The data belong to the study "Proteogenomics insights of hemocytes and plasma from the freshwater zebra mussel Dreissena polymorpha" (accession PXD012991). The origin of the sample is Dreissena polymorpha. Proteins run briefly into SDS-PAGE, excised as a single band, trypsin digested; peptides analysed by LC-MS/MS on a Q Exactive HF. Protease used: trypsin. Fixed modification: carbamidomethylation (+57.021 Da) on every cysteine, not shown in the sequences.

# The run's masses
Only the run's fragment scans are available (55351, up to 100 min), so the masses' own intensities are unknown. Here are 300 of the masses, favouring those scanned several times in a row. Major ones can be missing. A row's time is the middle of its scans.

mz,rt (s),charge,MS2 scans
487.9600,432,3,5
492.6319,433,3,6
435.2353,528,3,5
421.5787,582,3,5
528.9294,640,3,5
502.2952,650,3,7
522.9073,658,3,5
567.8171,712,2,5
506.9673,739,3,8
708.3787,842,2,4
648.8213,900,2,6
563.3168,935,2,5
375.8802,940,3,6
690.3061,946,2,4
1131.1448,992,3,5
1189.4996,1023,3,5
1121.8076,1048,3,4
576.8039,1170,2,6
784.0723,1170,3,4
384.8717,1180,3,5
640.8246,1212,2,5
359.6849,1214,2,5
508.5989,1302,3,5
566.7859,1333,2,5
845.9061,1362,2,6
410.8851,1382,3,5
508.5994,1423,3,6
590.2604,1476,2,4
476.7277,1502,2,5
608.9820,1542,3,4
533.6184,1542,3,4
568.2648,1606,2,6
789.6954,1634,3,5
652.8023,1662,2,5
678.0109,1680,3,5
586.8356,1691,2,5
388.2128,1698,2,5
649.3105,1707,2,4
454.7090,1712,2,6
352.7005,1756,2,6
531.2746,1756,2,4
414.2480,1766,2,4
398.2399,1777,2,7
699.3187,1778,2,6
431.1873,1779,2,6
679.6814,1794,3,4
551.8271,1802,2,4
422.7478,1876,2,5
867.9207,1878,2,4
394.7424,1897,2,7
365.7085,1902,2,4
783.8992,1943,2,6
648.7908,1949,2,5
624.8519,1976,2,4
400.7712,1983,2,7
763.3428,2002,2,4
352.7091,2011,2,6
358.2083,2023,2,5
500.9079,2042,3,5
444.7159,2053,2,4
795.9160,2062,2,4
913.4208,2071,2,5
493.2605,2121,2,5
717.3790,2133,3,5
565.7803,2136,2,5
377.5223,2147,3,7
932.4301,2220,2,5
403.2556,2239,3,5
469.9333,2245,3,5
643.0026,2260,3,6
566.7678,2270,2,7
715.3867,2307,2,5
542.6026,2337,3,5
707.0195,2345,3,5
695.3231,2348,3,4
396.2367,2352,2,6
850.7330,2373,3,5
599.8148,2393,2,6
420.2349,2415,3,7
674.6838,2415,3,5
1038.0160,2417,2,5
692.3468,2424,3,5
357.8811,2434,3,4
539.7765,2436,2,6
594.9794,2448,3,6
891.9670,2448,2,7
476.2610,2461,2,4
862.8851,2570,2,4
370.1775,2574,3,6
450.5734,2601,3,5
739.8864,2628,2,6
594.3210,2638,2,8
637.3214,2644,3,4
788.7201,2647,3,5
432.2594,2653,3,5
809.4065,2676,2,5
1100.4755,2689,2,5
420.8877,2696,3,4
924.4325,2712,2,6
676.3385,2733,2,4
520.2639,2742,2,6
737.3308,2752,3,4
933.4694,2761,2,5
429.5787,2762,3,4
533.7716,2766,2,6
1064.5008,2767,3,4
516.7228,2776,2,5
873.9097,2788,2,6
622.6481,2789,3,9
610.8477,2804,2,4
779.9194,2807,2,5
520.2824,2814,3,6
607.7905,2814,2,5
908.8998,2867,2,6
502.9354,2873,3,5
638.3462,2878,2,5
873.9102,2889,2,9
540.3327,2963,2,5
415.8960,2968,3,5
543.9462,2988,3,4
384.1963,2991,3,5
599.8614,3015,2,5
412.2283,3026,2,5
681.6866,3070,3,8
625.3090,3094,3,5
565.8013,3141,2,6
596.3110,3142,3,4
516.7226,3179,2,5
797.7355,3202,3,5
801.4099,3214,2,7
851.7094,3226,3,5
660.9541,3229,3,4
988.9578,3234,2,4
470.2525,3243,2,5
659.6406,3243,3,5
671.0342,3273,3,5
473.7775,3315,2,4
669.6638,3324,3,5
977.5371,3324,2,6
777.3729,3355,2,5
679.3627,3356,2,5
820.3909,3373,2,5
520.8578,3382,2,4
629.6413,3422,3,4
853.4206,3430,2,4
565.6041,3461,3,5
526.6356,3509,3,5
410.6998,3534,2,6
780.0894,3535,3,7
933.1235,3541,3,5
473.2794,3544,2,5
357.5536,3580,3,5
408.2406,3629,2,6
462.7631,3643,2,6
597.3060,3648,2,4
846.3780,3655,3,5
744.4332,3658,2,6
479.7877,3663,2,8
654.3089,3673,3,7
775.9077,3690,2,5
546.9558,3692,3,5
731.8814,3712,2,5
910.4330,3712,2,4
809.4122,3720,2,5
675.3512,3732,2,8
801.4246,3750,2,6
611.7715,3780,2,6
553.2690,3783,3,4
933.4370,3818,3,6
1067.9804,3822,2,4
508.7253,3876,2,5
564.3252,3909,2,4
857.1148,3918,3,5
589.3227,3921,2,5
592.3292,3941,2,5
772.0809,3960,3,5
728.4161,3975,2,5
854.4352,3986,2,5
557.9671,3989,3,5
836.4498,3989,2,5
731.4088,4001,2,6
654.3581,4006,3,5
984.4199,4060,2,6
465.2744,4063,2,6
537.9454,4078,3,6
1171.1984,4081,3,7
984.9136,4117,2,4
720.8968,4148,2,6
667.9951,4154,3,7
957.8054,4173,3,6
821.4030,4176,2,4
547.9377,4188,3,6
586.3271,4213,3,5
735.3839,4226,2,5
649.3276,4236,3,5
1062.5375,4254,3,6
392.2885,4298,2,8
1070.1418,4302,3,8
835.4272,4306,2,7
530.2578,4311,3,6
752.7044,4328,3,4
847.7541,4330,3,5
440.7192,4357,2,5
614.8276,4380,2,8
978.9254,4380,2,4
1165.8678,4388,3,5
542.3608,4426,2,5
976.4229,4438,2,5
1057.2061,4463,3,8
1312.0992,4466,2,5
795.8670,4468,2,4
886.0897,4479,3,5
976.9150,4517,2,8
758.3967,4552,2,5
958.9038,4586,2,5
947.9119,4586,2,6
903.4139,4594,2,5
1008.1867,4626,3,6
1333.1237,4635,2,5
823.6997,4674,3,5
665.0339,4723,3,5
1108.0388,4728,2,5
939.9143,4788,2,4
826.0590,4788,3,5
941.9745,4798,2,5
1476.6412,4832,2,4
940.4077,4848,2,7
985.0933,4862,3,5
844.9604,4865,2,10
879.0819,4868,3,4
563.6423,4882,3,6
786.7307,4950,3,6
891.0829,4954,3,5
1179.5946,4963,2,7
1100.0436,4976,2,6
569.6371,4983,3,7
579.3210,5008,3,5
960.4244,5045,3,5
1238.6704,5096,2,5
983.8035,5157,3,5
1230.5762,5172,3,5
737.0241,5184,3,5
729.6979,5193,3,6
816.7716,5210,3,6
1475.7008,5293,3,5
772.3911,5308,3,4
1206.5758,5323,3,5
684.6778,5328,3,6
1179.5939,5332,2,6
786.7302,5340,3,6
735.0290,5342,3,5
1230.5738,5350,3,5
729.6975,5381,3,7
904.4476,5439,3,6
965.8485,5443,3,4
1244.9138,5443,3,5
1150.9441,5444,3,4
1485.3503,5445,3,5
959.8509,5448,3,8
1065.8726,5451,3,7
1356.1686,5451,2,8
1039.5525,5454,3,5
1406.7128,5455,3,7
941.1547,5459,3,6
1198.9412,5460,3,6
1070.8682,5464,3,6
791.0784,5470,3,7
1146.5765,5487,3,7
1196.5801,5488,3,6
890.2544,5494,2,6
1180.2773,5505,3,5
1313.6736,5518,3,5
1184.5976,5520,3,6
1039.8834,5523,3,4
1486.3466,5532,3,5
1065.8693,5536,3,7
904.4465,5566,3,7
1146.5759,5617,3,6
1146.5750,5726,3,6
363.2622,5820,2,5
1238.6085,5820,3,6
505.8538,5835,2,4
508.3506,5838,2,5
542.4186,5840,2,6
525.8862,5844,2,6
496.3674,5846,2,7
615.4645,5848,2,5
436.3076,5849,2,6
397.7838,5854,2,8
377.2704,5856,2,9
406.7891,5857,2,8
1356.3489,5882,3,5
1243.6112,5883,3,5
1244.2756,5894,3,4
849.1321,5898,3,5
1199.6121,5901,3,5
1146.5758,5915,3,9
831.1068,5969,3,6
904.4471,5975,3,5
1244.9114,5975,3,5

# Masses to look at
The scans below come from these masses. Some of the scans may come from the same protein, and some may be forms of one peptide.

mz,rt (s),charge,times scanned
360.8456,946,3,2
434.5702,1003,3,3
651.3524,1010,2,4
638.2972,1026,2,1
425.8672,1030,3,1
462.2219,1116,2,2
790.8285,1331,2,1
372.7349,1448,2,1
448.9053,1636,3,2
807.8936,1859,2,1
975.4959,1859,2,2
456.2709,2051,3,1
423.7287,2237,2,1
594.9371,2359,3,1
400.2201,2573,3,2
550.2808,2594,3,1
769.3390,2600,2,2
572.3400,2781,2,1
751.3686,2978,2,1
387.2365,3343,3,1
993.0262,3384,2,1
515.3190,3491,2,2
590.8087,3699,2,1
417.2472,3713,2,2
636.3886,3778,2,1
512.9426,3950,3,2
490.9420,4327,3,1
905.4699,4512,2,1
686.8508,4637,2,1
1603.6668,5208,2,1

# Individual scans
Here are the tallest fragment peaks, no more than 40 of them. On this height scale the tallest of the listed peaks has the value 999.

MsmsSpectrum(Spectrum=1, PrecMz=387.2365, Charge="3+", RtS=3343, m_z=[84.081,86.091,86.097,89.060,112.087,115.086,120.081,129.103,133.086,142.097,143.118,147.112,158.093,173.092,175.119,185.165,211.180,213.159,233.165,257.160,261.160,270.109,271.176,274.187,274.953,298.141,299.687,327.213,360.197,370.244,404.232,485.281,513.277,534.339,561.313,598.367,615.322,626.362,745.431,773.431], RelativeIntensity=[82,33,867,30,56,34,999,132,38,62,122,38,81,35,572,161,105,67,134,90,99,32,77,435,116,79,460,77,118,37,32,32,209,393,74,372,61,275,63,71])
Assignments: imm. L/I (86.097), imm. R-17 (112.087), imm. F (120.081), a2 (143.118), y1-17 (158.093), y1 (175.119), int LV-28 (185.165), int LV (213.159), int LF-28 (233.165), y2-17 (257.160), int LF (261.160), y2 (274.187), b3 (327.213), y3-17 (370.244), a5 (485.281), b5 (513.277), y4 (534.339), a6 (598.367), b6 (626.362), a7 (745.431), b7 (773.431)
Rank 1: GLREGLFLVR, 99%

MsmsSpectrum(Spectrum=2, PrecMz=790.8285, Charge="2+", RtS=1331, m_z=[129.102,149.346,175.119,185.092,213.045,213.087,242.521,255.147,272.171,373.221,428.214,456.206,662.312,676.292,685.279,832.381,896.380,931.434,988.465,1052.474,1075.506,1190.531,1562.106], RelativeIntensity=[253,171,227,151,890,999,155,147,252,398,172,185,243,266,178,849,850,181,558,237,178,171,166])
Assignments: y1 (175.119), y2-17 (255.147), y2 (272.171), y3 (373.221), y6 (662.312), y13^2 (676.292), b8 (685.279), y8-64 (832.381), y8 (896.380), y10-64 (988.465), y10 (1052.474), y11-64 (1075.506), y12-64 (1190.531)
Rank 1: GGDPDSGVSM(ox)SSDTPR, 90%

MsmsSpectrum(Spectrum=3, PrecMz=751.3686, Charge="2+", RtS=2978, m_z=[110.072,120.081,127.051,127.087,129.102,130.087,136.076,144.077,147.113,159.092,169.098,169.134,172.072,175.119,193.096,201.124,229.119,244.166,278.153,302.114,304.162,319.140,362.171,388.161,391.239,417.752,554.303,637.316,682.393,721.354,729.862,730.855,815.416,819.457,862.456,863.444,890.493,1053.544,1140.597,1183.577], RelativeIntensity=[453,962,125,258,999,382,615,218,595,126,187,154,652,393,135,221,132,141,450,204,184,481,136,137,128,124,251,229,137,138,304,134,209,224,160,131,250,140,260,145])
Assignments: no assignments
Rank 1: no confident match

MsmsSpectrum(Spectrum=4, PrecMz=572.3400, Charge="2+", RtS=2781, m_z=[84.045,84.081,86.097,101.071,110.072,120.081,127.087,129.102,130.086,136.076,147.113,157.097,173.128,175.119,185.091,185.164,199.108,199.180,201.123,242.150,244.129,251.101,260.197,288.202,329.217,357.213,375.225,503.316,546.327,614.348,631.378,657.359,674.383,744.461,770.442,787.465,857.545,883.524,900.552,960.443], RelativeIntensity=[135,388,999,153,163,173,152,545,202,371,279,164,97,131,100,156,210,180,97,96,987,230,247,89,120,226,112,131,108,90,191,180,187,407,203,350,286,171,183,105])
Assignments: imm. Q-17 (84.045), imm. K-17 (84.081), imm. L/I (86.097), imm. Q (101.071), y1-18 (129.102), y1-17 (130.086), y1 (147.113), int GV (157.097), int IQ (242.150), b3 (244.129), y2 (260.197), a4 (329.217), b4 (357.213), y3 (375.225), y4 (546.327), y5-17 (657.359), y5 (674.383), y6-17 (770.442), y6 (787.465), y7-17 (883.524), y7 (900.552)
Rank 1: SGVIIQK(carb)DLK, 90%

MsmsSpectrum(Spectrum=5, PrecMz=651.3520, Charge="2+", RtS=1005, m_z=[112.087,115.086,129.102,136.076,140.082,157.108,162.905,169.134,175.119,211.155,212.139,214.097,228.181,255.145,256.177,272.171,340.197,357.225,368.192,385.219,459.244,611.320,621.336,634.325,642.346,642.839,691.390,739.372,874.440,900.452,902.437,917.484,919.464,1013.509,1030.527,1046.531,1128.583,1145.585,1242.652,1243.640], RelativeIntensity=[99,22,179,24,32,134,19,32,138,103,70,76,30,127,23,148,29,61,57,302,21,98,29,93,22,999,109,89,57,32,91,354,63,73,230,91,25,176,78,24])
Assignments: imm. R-17 (112.087), imm. Y (136.076), y1-18 (157.108), y1 (175.119), a2 (228.181), y2-17 (255.145), b2 (256.177), y2 (272.171), a3 (357.225), b3-17 (368.192), b3 (385.219), y7^2 (459.244), b5 (611.320), parent-18^2 (642.346), parent-17^2 (642.839), y5 (691.390), b6 (739.372), a7 (874.440), y7-17 (900.452), b7 (902.437), y7 (917.484), b8-17 (1013.509), b8 (1030.527), y8 (1046.531), y9-17 (1128.583), y9 (1145.585)
Rank 1: RVEPEQYKPR, 99%

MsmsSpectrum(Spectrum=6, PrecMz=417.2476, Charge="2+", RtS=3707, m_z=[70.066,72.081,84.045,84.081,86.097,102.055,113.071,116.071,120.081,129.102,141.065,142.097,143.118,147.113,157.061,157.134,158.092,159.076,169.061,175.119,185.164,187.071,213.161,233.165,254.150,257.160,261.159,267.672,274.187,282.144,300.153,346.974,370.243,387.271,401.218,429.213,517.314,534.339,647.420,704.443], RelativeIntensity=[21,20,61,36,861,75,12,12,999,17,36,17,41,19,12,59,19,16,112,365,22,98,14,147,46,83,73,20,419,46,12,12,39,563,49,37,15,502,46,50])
Compared with scan 1, the neutral mass is about 326.21 Da lighter. Recurring here: that scan's y1, y2 and y4. Shifted by that mass: that scan's b5 to 187.071 (b2 here), b6 to 300.153 (b3 here).
Assignments: imm. V (72.081), imm. E-18 (84.045), imm. L/I (86.097), a1 (102.055), imm. F (120.081), y1-17 (158.092), a2 (159.076), b2-18 (169.061), y1 (175.119), int LV-28 (185.164), b2 (187.071), int LV (213.161), int LF-28 (233.165), y2-17 (257.160), int LF (261.159), y4^2 (267.672), y2 (274.187), b3-18 (282.144), b3 (300.153), y3-17 (370.243), y3 (387.271), b4-18 (429.213), y4-17 (517.314), y4 (534.339), y5 (647.420), y6 (704.443)
Rank 1: EGLFLVR, 99%

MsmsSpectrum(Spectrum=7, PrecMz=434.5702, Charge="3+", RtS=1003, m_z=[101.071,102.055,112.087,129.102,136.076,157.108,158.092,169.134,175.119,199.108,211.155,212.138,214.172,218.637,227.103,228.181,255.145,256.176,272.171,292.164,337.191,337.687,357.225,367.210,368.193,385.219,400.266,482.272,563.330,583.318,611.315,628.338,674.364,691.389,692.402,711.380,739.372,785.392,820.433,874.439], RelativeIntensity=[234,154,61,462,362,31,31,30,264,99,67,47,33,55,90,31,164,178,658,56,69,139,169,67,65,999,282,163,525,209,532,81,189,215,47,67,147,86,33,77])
Same neutral mass as scan 5, at another charge and at about the same time. The peaks in common include that scan's b2, b3, b5, b6, y1, y2 and y5.
Assignments: imm. Q (101.071), imm. E (102.055), imm. R-17 (112.087), imm. Y (136.076), y1-18 (157.108), y1-17 (158.092), y1 (175.119), int EP-28 (199.108), int EP (227.103), a2 (228.181), y2-17 (255.145), b2 (256.176), y2 (272.171), int YK (292.164), y5-17^2 (337.687), a3 (357.225), b3-18 (367.210), b3-17 (368.193), b3 (385.219), y3 (400.266), b4 (482.272), y4 (563.330), a5 (583.318), b5 (611.315), y5-17 (674.364), y5 (691.389), a6 (711.380), b6 (739.372), y6 (820.433)
Rank 1: RVEPEQYKPR, 99%

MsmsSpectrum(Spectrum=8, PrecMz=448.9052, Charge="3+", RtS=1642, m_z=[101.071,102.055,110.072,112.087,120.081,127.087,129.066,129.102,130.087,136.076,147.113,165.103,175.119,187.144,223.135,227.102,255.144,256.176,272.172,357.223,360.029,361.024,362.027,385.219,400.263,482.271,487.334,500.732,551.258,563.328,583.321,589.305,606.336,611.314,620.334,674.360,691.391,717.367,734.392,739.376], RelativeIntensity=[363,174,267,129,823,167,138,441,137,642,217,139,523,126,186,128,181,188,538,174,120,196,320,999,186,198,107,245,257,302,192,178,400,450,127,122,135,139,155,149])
Compared with scan 5, the neutral mass is about 43.00 Da heavier. Recurring here: that scan's b2, b3, b5, b6, y1 and y2. Shifted by that mass: scan 5's y5 to 734.392.
Assignments: imm. Q (101.071), imm. E (102.055), imm. R-17 (112.087), b2-17^2 (120.081), imm. Y (136.076), y1 (175.119), int EP (227.102), y2-17 (255.144), b2 (256.176), y2 (272.172), a3 (357.223), b3 (385.219), b4 (482.271), a5 (583.321), y4-17 (589.305), y4 (606.336), b5 (611.314), y5-17 (717.367), y5 (734.392), b6 (739.376)
Rank 1: RVEPEQYK(carb)PR, 90%

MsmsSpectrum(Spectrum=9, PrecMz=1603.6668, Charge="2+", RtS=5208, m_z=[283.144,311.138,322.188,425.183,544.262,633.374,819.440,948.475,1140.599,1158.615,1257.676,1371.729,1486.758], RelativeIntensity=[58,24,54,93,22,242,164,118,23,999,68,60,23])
Assignments: a2 (283.144), b2 (311.138), y2 (322.188), b3 (425.183), y5 (633.374), y7 (819.440), y8 (948.475), y10-18 (1140.599), y10 (1158.615), y11 (1257.676), y12 (1371.729), y13 (1486.758)
Rank 1: FYNFLDDDDDDDDDDNVPIEGEPTLFR, 90%

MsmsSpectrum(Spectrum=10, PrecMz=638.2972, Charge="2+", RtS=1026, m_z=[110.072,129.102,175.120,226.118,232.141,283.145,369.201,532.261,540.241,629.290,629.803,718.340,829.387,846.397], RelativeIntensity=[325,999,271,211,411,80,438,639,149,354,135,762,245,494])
Assignments: imm. H (110.072), y1 (175.120), y2 (232.141), y3 (369.201), y4 (532.261), b5-18 (540.241), parent-18^2 (629.290), y5 (718.340), y6-17 (829.387), y6 (846.397)
Rank 1: EGDKQWYHGR, 99%

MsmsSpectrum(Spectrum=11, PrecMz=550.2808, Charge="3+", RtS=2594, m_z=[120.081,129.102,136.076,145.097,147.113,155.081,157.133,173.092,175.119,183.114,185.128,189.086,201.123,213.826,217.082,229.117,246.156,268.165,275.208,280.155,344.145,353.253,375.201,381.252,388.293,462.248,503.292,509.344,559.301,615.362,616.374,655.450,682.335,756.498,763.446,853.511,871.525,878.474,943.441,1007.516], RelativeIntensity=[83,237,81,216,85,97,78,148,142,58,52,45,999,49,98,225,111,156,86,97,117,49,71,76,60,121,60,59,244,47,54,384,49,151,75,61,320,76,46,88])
Assignments: imm. F (120.081), a2 (145.097), b2-18 (155.081), b2 (173.092), y1 (175.119), y2 (246.156), b3-18 (268.165), y3 (375.201), y4 (503.292), y5 (616.374), y11^2 (682.335), y6 (763.446), y7 (878.474), y8 (1007.516)
Rank 1: TAINNQEDFLKEAR, 99%
Likely interfering peptide: DLDTPGLLKK [z=2] - y1 (147.113), b2 (229.117), y2 (275.208), b3 (344.145), y3 (388.293), y6 (655.450), y7 (756.498), y8 (871.525)

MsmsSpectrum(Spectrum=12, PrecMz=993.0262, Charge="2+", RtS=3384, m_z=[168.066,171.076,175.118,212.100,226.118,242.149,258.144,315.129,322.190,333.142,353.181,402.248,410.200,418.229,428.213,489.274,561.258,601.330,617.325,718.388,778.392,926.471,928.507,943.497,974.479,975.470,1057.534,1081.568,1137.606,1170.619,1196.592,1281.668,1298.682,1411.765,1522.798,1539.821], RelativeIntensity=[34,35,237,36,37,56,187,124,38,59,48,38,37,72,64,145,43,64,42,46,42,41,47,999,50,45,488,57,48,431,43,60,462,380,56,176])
Assignments: b2-18 (171.076), y1 (175.118), int NP (212.100), int PQ (226.118), int IQ (242.149), int SGI (258.144), b4-18 (315.129), b4 (333.142), y3 (402.248), b5-18 (428.213), y4 (489.274), y5 (617.325), y6 (718.388), y8-17 (926.471), b9 (928.507), y8 (943.497), y9 (1057.534), y10 (1170.619), y11-17 (1281.668), y11 (1298.682), y12 (1411.765), y13-17 (1522.798), y13 (1539.821)
Rank 1: STSGIQLQLNPQTQSNIR, 99%

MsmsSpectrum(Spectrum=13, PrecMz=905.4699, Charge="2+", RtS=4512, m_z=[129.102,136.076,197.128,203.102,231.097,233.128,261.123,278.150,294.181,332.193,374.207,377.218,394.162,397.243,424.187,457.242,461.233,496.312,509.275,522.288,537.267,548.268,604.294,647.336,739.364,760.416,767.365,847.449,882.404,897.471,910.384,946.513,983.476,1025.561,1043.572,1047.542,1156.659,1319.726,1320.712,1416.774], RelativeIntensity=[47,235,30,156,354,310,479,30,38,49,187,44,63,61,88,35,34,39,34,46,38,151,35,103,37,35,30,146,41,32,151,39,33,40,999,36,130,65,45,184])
Assignments: y1-18 (129.102), imm. Y (136.076), int PV (197.128), a2 (203.102), b2 (231.097), int YP-28 (233.128), int YP (261.123), y3 (332.193), int PYL (374.207), b3 (394.162), int LPVS (397.243), int YPY (424.187), y4 (461.233), int PVSIV (496.312), y10^2 (522.288), int YPYL (537.267), y5 (548.268), y6 (647.336), a6 (739.364), y7 (760.416), b6 (767.365), y8 (847.449), y9 (946.513), y10-18 (1025.561), y10 (1043.572), y11 (1156.659), y12 (1319.726), y13 (1416.774)
Rank 1: TEYPYLPVSIVSEGQK, 99%

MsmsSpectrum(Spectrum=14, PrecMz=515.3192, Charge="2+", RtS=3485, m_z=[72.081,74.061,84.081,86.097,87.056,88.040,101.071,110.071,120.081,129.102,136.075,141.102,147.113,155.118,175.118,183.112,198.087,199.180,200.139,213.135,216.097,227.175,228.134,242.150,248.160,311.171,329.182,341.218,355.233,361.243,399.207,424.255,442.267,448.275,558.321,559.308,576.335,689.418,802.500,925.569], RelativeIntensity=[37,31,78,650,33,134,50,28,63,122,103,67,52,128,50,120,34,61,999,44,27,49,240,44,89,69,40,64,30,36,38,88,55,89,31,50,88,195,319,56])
Assignments: imm. T (74.061), imm. K-17 (84.081), imm. L/I (86.097), a1 (87.056), imm. Q (101.071), y1-18 (129.102), y1 (147.113), int QS-18 (198.087), int IL-28 (199.180), a2 (200.139), int QS (216.097), int IL (227.175), b2 (228.134), int LQ (242.150), y2 (248.160), int LQS-18 (311.171), int LQS (329.182), b3 (341.218), int LLQ (355.233), y3 (361.243), int LLQS (442.267), y4 (448.275), y5-18 (558.321), y5-17 (559.308), y5 (576.335), y6 (689.418), y7 (802.500)
Rank 1: NILLQSITK, 99%

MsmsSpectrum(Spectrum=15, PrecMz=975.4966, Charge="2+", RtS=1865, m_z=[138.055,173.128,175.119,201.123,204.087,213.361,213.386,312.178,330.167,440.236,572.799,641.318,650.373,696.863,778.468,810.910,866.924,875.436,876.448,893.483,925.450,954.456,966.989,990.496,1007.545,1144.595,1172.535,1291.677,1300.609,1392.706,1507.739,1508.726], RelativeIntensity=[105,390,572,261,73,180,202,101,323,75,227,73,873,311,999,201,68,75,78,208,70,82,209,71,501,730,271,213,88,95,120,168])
Assignments: a2 (173.128), y1 (175.119), b2 (201.123), y2 (312.178), b3 (330.167), y3 (440.236), y9^2 (572.799), b6-18 (641.318), y5 (650.373), y11^2 (696.863), y6 (778.468), y13^2 (810.910), y14-17^2 (866.924), y14^2 (875.436), y7 (893.483), b8-18 (925.450), parent-17^2 (966.989), y8-17 (990.496), y8 (1007.545), y9 (1144.595), b10 (1172.535), y10 (1291.677), b11 (1300.609), y11 (1392.706), y12 (1507.739)
Rank 1: TVELDTFHNDKPIQHR, 99%

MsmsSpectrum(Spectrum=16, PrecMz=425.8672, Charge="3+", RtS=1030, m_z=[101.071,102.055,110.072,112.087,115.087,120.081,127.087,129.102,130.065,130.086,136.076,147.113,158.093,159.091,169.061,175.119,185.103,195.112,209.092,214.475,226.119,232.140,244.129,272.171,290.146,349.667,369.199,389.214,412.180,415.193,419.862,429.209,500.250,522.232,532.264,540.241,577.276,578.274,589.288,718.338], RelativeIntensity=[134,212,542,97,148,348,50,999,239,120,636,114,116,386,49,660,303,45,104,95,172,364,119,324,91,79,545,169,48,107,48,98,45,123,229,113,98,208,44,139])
Same neutral mass as scan 10, in a different charge state and at about the same time. Shared peaks include scan 10's y1, y2, y3, y4 and y5.
Assignments: imm. Q (101.071), a1 (102.055), imm. H (110.072), imm. R-17 (112.087), imm. Y (136.076), y1-17 (158.093), imm. W (159.091), b2-18 (169.061), y1 (175.119), y3^2 (185.103), y2 (232.140), int DK (244.129), y3 (369.199), b4-18 (412.180), y6-17^2 (415.193), parent-18^3 (419.862), int GDKQ (429.209), y4 (532.264), b5-18 (540.241), y5 (718.338)
Rank 1: EGDKQWYHGR, 99%

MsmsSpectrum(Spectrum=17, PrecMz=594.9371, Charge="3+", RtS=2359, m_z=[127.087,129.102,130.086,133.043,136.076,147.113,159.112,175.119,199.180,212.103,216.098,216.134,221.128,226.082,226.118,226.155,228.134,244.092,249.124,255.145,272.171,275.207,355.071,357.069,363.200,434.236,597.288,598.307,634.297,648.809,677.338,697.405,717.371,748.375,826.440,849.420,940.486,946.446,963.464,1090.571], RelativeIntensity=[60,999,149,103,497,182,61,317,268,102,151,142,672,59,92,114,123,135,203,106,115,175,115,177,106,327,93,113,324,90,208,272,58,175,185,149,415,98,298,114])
Assignments: imm. Y (136.076), y1 (175.119), b2 (228.134), y3 (363.200), y4 (434.236)
Rank 1: LNTHFAEEDEYASTR, 90%

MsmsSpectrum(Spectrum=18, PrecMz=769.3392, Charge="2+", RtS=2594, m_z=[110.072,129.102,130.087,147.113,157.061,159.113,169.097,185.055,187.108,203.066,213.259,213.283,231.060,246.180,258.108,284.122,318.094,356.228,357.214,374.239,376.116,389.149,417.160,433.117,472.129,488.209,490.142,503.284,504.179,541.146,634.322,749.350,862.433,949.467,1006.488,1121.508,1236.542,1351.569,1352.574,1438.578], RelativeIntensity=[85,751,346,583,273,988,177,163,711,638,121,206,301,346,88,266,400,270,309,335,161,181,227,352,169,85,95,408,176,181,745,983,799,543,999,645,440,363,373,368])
Assignments: y1-18 (129.102), y1-17 (130.087), y1 (147.113), a2 (159.113), b2-18 (169.097), int SD-18 (185.055), b2 (187.108), int SD (203.066), int DD (231.060), y2 (246.180), int EQ (258.108), b3-18 (284.122), int SDD (318.094), y3-18 (356.228), y3-17 (357.214), y3 (374.239), int DME (376.116), int MEQ (389.149), b4 (417.160), int SDDD (433.117), y4 (503.284), int DMEQ (504.179), y5 (634.322), y6 (749.350), y7 (862.433), y8 (949.467), y9 (1006.488), y10 (1121.508), y11 (1236.542), y12 (1351.569), y12 M+1 (1352.574)
Rank 1: VSDDDGSLDMEQVK, 99%

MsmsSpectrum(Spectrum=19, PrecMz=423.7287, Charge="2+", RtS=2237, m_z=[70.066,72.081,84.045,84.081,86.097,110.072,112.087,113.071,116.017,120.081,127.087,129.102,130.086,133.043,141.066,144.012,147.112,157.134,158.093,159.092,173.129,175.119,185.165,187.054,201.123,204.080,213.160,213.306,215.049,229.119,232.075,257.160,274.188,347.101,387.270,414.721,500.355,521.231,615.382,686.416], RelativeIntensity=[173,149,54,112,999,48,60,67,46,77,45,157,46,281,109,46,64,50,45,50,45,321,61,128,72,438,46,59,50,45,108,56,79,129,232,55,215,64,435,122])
Assignments: imm. V (72.081), imm. L/I (86.097), imm. R-17 (112.087), a1 (133.043), y1-17 (158.093), y1 (175.119), int LV-28 (185.165), int DI-28 (201.123), a2 (204.080), int LV (213.160), int DI (229.119), b2 (232.075), y2-17 (257.160), y2 (274.188), b3 (347.101), y3 (387.270), parent-18^2 (414.721), y4 (500.355), y5 (615.382), y6 (686.416)
Rank 1: CADILVR, 99%

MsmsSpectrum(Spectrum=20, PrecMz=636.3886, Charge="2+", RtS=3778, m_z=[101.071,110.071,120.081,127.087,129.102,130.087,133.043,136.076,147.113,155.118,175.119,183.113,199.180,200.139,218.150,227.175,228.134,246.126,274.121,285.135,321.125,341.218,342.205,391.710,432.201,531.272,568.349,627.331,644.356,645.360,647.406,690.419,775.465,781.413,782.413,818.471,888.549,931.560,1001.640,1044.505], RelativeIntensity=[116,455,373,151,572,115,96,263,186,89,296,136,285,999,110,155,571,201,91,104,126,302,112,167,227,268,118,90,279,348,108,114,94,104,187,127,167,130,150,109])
Against scan 14, the neutral mass is about 242.14 Da heavier. Recurring here: scan 14's b2, b3 and y1. Moved by the same mass: that scan's y4 to 690.419 (y6 here), y5 to 818.471 (y7 here), y6 to 931.560 (y8 here).
Assignments: imm. Q (101.071), y1-18 (129.102), y1-17 (130.087), y1 (147.113), a2 (200.139), y2 (218.150), b2 (228.134), b3 (341.218), y6 (690.419), y7 (818.471), y8 (931.560)
Rank 1: NILLQSITK(carb)AK, 75%

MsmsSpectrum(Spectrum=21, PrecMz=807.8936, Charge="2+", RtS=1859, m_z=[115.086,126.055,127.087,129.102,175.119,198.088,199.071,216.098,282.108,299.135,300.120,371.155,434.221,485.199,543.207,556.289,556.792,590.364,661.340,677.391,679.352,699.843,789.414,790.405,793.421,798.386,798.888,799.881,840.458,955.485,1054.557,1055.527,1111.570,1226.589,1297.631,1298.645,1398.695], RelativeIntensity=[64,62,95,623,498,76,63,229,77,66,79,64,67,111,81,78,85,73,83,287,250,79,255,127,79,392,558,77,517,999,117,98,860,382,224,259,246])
Assignments: y1 (175.119), b2-18 (198.088), b2-17 (199.071), b2 (216.098), b3-18 (299.135), b3-17 (300.120), b4-17 (371.155), b5-18 (485.199), b6-17 (543.207), y10^2 (556.289), y10^2 M+1 (556.792), y5 (590.364), y6 (677.391), y13^2 (699.843), parent-18^2 (798.386), parent-17^2 (798.888), y7 (840.458), y8 (955.485), y9 (1054.557), y10 (1111.570), y11 (1226.589), y12 (1297.631), y12 M+1 (1298.645), y13 (1398.695)
Rank 1: QSTADGVDYSSSLKR selected as M+1, 99%

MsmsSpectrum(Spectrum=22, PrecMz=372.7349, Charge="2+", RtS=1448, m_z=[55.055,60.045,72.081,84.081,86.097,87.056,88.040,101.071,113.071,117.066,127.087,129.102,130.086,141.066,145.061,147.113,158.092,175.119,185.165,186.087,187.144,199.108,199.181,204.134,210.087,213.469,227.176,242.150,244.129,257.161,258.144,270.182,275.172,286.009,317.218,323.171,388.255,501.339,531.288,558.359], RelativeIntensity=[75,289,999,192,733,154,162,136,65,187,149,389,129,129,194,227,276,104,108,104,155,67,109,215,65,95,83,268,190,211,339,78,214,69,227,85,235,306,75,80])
Relative to scan 4, the neutral mass is about 399.21 Da lighter. The peaks in common include that scan's b3 and y1. Shifted by that mass: scan 4's y5 to 275.172 (y2 here), y6 to 388.255 (y3 here), y7 to 501.339 (y4 here).
Assignments: a1 (60.045), imm. V (72.081), imm. K-17 (84.081), imm. L/I (86.097), imm. Q (101.071), a2 (117.066), y1-18 (129.102), y1-17 (130.086), b2 (145.061), y1 (147.113), int II-28 (199.181), int II (227.176), int IQ (242.150), b3 (244.129), y2-18 (257.161), y2-17 (258.144), int GVI (270.182), y2 (275.172), y3 (388.255), y4 (501.339)
Rank 1: SGVIIQK, 99%

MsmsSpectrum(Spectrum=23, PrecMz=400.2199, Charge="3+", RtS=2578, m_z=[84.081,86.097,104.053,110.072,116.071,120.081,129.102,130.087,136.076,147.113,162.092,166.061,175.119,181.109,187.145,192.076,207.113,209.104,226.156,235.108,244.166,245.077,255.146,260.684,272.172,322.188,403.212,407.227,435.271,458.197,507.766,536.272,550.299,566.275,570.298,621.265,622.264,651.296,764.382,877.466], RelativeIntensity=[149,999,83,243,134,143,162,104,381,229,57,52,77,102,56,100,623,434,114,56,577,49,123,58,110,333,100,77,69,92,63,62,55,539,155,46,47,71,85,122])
Assignments: imm. K-17 (84.081), imm. L/I (86.097), imm. H (110.072), y1-18 (129.102), y1-17 (130.087), imm. Y (136.076), y1 (147.113), int AH-28 (181.109), int AH (209.104), y2-18 (226.156), y2 (244.166), int DE (245.077), b3 (322.188), y3 (407.227), b4 (435.271), y8^2 (507.766), y4 (536.272), y5 (651.296), y6 (764.382), y7 (877.466)
Rank 1: IAHLLDEYPK, 99%

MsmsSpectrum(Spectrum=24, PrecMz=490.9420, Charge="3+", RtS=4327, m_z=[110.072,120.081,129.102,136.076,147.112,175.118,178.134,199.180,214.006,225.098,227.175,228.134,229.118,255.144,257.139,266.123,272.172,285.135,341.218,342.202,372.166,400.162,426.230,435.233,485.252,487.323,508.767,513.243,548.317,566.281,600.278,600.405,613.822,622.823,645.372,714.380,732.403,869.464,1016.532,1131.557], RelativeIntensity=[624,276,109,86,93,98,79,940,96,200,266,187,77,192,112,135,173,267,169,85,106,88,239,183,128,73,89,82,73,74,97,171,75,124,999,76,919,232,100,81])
Assignments: imm. H (110.072), imm. F (120.081), imm. Y (136.076), y1 (175.118), a2 (199.180), int HS (225.098), b2 (227.175), int LD (229.118), y2-17 (255.144), int FH-28 (257.139), y2 (272.172), int FH (285.135), int LLD (342.202), int FHS (372.166), int DFH (400.162), y7-18^2 (426.230), y7^2 (435.233), y8^2 (508.767), int LDFH (513.243), y4 (548.317), y9^2 (566.281), y10-18^2 (613.822), y10^2 (622.823), y5 (645.372), y6 (732.403), y7 (869.464), y8 (1016.532), y9 (1131.557)
Rank 1: ILLDFHSPYLPR, 99%

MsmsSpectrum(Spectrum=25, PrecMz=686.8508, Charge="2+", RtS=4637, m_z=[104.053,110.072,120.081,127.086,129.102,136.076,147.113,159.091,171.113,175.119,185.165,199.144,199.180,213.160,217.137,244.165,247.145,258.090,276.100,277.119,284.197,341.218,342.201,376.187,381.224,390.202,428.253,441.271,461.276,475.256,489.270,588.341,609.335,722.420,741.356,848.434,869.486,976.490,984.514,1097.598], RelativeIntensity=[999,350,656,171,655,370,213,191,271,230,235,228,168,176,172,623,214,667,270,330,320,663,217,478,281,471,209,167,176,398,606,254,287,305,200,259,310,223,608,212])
Assignments: imm. M (104.053), imm. H (110.072), imm. F (120.081), y1-18 (129.102), y1 (147.113), y2 (244.165), b3-18 (258.090), b3 (276.100), int LLD (342.201), int LDF (376.187), y3 (381.224), int LDFL (489.270), y5 (609.335), y6 (722.420), y7 (869.486), y8 (984.514), y9 (1097.598)
Rank 1: GSMLDFLLDHPK, 99%

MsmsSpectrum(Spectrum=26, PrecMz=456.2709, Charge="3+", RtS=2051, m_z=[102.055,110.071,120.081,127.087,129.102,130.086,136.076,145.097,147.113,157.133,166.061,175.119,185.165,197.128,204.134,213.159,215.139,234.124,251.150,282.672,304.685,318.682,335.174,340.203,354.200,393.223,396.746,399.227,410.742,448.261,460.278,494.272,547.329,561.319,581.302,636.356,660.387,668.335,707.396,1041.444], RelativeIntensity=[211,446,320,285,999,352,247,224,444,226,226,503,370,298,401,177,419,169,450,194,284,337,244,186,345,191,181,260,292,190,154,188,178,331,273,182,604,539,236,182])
Assignments: imm. H (110.071), y1-18 (129.102), y1-17 (130.086), a2 (145.097), y1 (147.113), y2 (204.134), b6^2 (318.682), y3 (335.174), b7^2 (354.200), b8^2 (410.742), y4 (448.261), b9^2 (460.278), y5 (547.329), b6 (636.356), b7 (707.396)
Rank 1: TALRGHAIVLMGK, 98%

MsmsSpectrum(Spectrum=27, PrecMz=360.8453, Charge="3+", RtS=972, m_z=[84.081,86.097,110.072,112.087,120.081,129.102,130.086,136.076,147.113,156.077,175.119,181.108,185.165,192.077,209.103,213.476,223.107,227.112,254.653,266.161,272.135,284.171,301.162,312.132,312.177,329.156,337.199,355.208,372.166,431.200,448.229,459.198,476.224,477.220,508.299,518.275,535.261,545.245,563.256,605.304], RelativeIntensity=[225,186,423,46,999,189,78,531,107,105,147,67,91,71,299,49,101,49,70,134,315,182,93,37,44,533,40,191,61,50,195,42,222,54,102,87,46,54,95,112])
Assignments: imm. K-17 (84.081), imm. H (110.072), imm. R-17 (112.087), imm. F (120.081), y1-18 (129.102), y1-17 (130.086), imm. Y (136.076), y1 (147.113), b3-18^2 (156.077), int AH-28 (181.108), int AH (209.103), y2-18 (266.161), b2 (272.135), y2 (284.171), a3 (301.162), b3-17 (312.132), b3 (329.156), y3-18 (337.199), y3 (355.208), int YAH (372.166), a4 (448.229), b4-17 (459.198), b4 (476.224), y4 (518.275), a5 (535.261), b5-18 (545.245), b5 (563.256), y5 (605.304)
Rank 1: RN(deam)GFSYAHK, 99%

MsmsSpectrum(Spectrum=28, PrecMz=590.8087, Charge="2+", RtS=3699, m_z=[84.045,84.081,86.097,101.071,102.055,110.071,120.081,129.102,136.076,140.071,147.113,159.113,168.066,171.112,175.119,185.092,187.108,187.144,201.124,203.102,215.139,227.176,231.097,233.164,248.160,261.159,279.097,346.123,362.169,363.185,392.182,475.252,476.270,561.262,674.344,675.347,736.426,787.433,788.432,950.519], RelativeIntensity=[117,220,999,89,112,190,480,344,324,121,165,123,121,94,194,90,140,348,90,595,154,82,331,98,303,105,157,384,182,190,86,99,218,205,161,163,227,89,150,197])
Assignments: imm. E-18 (84.045), imm. K-17 (84.081), imm. L/I (86.097), imm. E (102.055), imm. F (120.081), y1-18 (129.102), y1 (147.113), a2 (203.102), int II (227.176), b2 (231.097), int FI-28 (233.164), y2 (248.160), int FI (261.159), b3 (346.123), int DVF (362.169), y3 (363.185), int DVFI (475.252), y4 (476.270), y6 (736.426), y8 (950.519)
Rank 1: TEDVFIIDTK, 99%

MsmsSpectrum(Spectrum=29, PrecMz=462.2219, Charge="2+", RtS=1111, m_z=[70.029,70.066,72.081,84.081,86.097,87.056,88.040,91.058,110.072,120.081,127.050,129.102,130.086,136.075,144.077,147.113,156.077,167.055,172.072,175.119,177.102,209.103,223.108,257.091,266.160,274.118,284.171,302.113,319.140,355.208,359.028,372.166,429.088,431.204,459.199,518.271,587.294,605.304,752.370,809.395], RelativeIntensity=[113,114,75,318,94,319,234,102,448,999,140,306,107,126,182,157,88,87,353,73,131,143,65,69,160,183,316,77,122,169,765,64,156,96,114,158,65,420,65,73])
Relative to scan 27, the neutral mass is about 157.08 Da lighter. Shared peaks include that scan's y1, y2, y3, y4 and y5. Moved by the same mass: that scan's b3 to 172.072 (b2 here), b4 to 319.140 (b3 here).
Assignments: imm. K-17 (84.081), a1 (87.056), imm. H (110.072), imm. F (120.081), y1-18 (129.102), y1-17 (130.086), imm. Y (136.075), a2 (144.077), y1 (147.113), b2 (172.072), int AH (209.103), y2-18 (266.160), y2 (284.171), b3-17 (302.113), b3 (319.140), y3 (355.208), int YAH (372.166), int SYAH (459.199), y4 (518.271), y5-18 (587.294), y5 (605.304), y6 (752.370), y7 (809.395)
Rank 1: NGFSYAHK, 99%

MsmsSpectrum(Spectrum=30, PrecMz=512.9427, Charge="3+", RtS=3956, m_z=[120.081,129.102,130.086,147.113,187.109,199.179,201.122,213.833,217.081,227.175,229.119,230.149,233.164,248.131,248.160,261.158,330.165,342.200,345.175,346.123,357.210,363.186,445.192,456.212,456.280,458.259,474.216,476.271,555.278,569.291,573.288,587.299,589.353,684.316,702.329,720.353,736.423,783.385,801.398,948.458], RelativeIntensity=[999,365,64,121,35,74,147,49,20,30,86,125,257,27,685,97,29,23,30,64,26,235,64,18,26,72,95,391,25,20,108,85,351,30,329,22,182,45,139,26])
Relative to scan 28, the neutral mass is about 356.20 Da heavier. Recurring here: scan 28's y1, y2, y3, y4 and y6. Shifted by that mass: that scan's b2 to 587.299 (b5 here), b3 to 702.329 (b6 here).
Assignments: imm. F (120.081), y1-18 (129.102), y1-17 (130.086), y1 (147.113), int II-28 (199.179), a2 (201.122), int DT (217.081), int II (227.175), b2 (229.119), y2-18 (230.149), int FI-28 (233.164), y2 (248.160), int FI (261.158), int IDT (330.165), int IID (342.200), y3-18 (345.175), int TED (346.123), b3 (357.210), y3 (363.186), int TEDV (445.192), b4 (458.259), int KTED (474.216), y4 (476.271), b5-18 (569.291), b5 (587.299), y5 (589.353), b6-18 (684.316), b6 (702.329), y6 (736.423), b7-18 (783.385), b7 (801.398), b8 (948.458)
Rank 1: DLKTEDVFIIDTK, 99%

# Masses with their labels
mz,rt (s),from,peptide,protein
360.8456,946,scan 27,RN(deam)GFSYAHK,Actin-modulator (A0A9D4RVD9)
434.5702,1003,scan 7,RVEPEQYKPR,Actin-modulator (A0A9D4RVD9)
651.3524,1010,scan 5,RVEPEQYKPR,Actin-modulator (A0A9D4RVD9)
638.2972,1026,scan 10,EGDKQWYHGR,Tyrosine-protein kinase (A0A9D4CD60)
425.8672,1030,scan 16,EGDKQWYHGR,Tyrosine-protein kinase (A0A9D4CD60)
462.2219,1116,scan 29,NGFSYAHK,Actin-modulator (A0A9D4RVD9)
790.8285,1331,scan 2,GGDPDSGVSM(ox)SSDTPR,PDZ domain-containing protein (A0A9D4LS34)
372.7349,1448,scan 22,SGVIIQK,Actin-modulator (A0A9D4RVD9)
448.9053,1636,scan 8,RVEPEQYK(carb)PR,Actin-modulator (A0A9D4RVD9)
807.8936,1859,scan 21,QSTADGVDYSSSLKR selected as M+1,Tyrosine-protein kinase (A0A9D4CD60)
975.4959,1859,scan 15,TVELDTFHNDKPIQHR,Actin-modulator (A0A9D4RVD9)
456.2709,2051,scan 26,TALRGHAIVLMGK,Large ribosomal subunit protein uL10 (A0A9D4HD77)
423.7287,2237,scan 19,CADILVR,Tyrosine-protein kinase (A0A9D4CD60)
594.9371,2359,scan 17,LNTHFAEEDEYASTR,Tyrosine-protein kinase (A0A9D4CD60)
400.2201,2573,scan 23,IAHLLDEYPK,Large ribosomal subunit protein uL10 (A0A9D4HD77)
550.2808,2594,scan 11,TAINNQEDFLKEAR,Tyrosine-protein kinase (A0A9D4CD60)
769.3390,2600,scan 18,VSDDDGSLDMEQVK,Actin-modulator (A0A9D4RVD9)
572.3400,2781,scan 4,SGVIIQK(carb)DLK,Actin-modulator (A0A9D4RVD9)
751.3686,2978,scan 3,unknown,-
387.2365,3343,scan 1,GLREGLFLVR,Tyrosine-protein kinase (A0A9D4CD60)
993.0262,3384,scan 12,STSGIQLQLNPQTQSNIR,PDZ domain-containing protein (A0A9D4LS34)
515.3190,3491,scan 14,NILLQSITK,Tyrosine-protein kinase (A0A9D4CD60)
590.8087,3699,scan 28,TEDVFIIDTK,Actin-modulator (A0A9D4RVD9)
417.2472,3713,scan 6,EGLFLVR,Tyrosine-protein kinase (A0A9D4CD60)
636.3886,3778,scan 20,NILLQSITK(carb)AK (uncertain),"Tyrosine-protein kinase (A0A9D4CD60), if the peptide is right"
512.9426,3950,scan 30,DLKTEDVFIIDTK,Actin-modulator (A0A9D4RVD9)
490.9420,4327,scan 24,ILLDFHSPYLPR,Tyrosine-protein kinase (A0A9D4CD60)
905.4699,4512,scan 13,TEYPYLPVSIVSEGQK,Actin-modulator (A0A9D4RVD9)
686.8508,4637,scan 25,GSMLDFLLDHPK,Tyrosine-protein kinase (A0A9D4CD60)
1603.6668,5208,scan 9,FYNFLDDDDDDDDDDNVPIEGEPTLFR,Actin-modulator (A0A9D4RVD9)

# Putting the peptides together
- Scans 1, 6, 10, 11, 14, 16, 17, 19, 21, 24 and 25: 10 peptides of Tyrosine-protein kinase (DPMN_064940, A0A9D4CD60). These scans cover residues 49-58, 219-225, 290-301, 358-367, 569-583, 676-689, 723-734, 769-777 and 892-906 of its 916 residues. Scan 20 may belong here too.
- Scans 2 and 12: 2 peptides of PDZ domain-containing protein (DPMN_024819, A0A9D4LS34). These scans cover residues 190-207 and 544-559 of its 620 residues.
- Scans 4, 5, 7, 8, 9, 13, 15, 18, 22, 27, 28, 29 and 30: 11 peptides of Actin-modulator (DPMN_004108, A0A9D4RVD9). These scans cover residues 164-179, 209-218, 302-362, 379-387 and 392-407 of its 419 residues.
- Scans 23 and 26: 2 peptides of Large ribosomal subunit protein uL10 (DPMN_072991, A0A9D4HD77). These scans cover residues 17-26 and 45-57 of its 77 residues.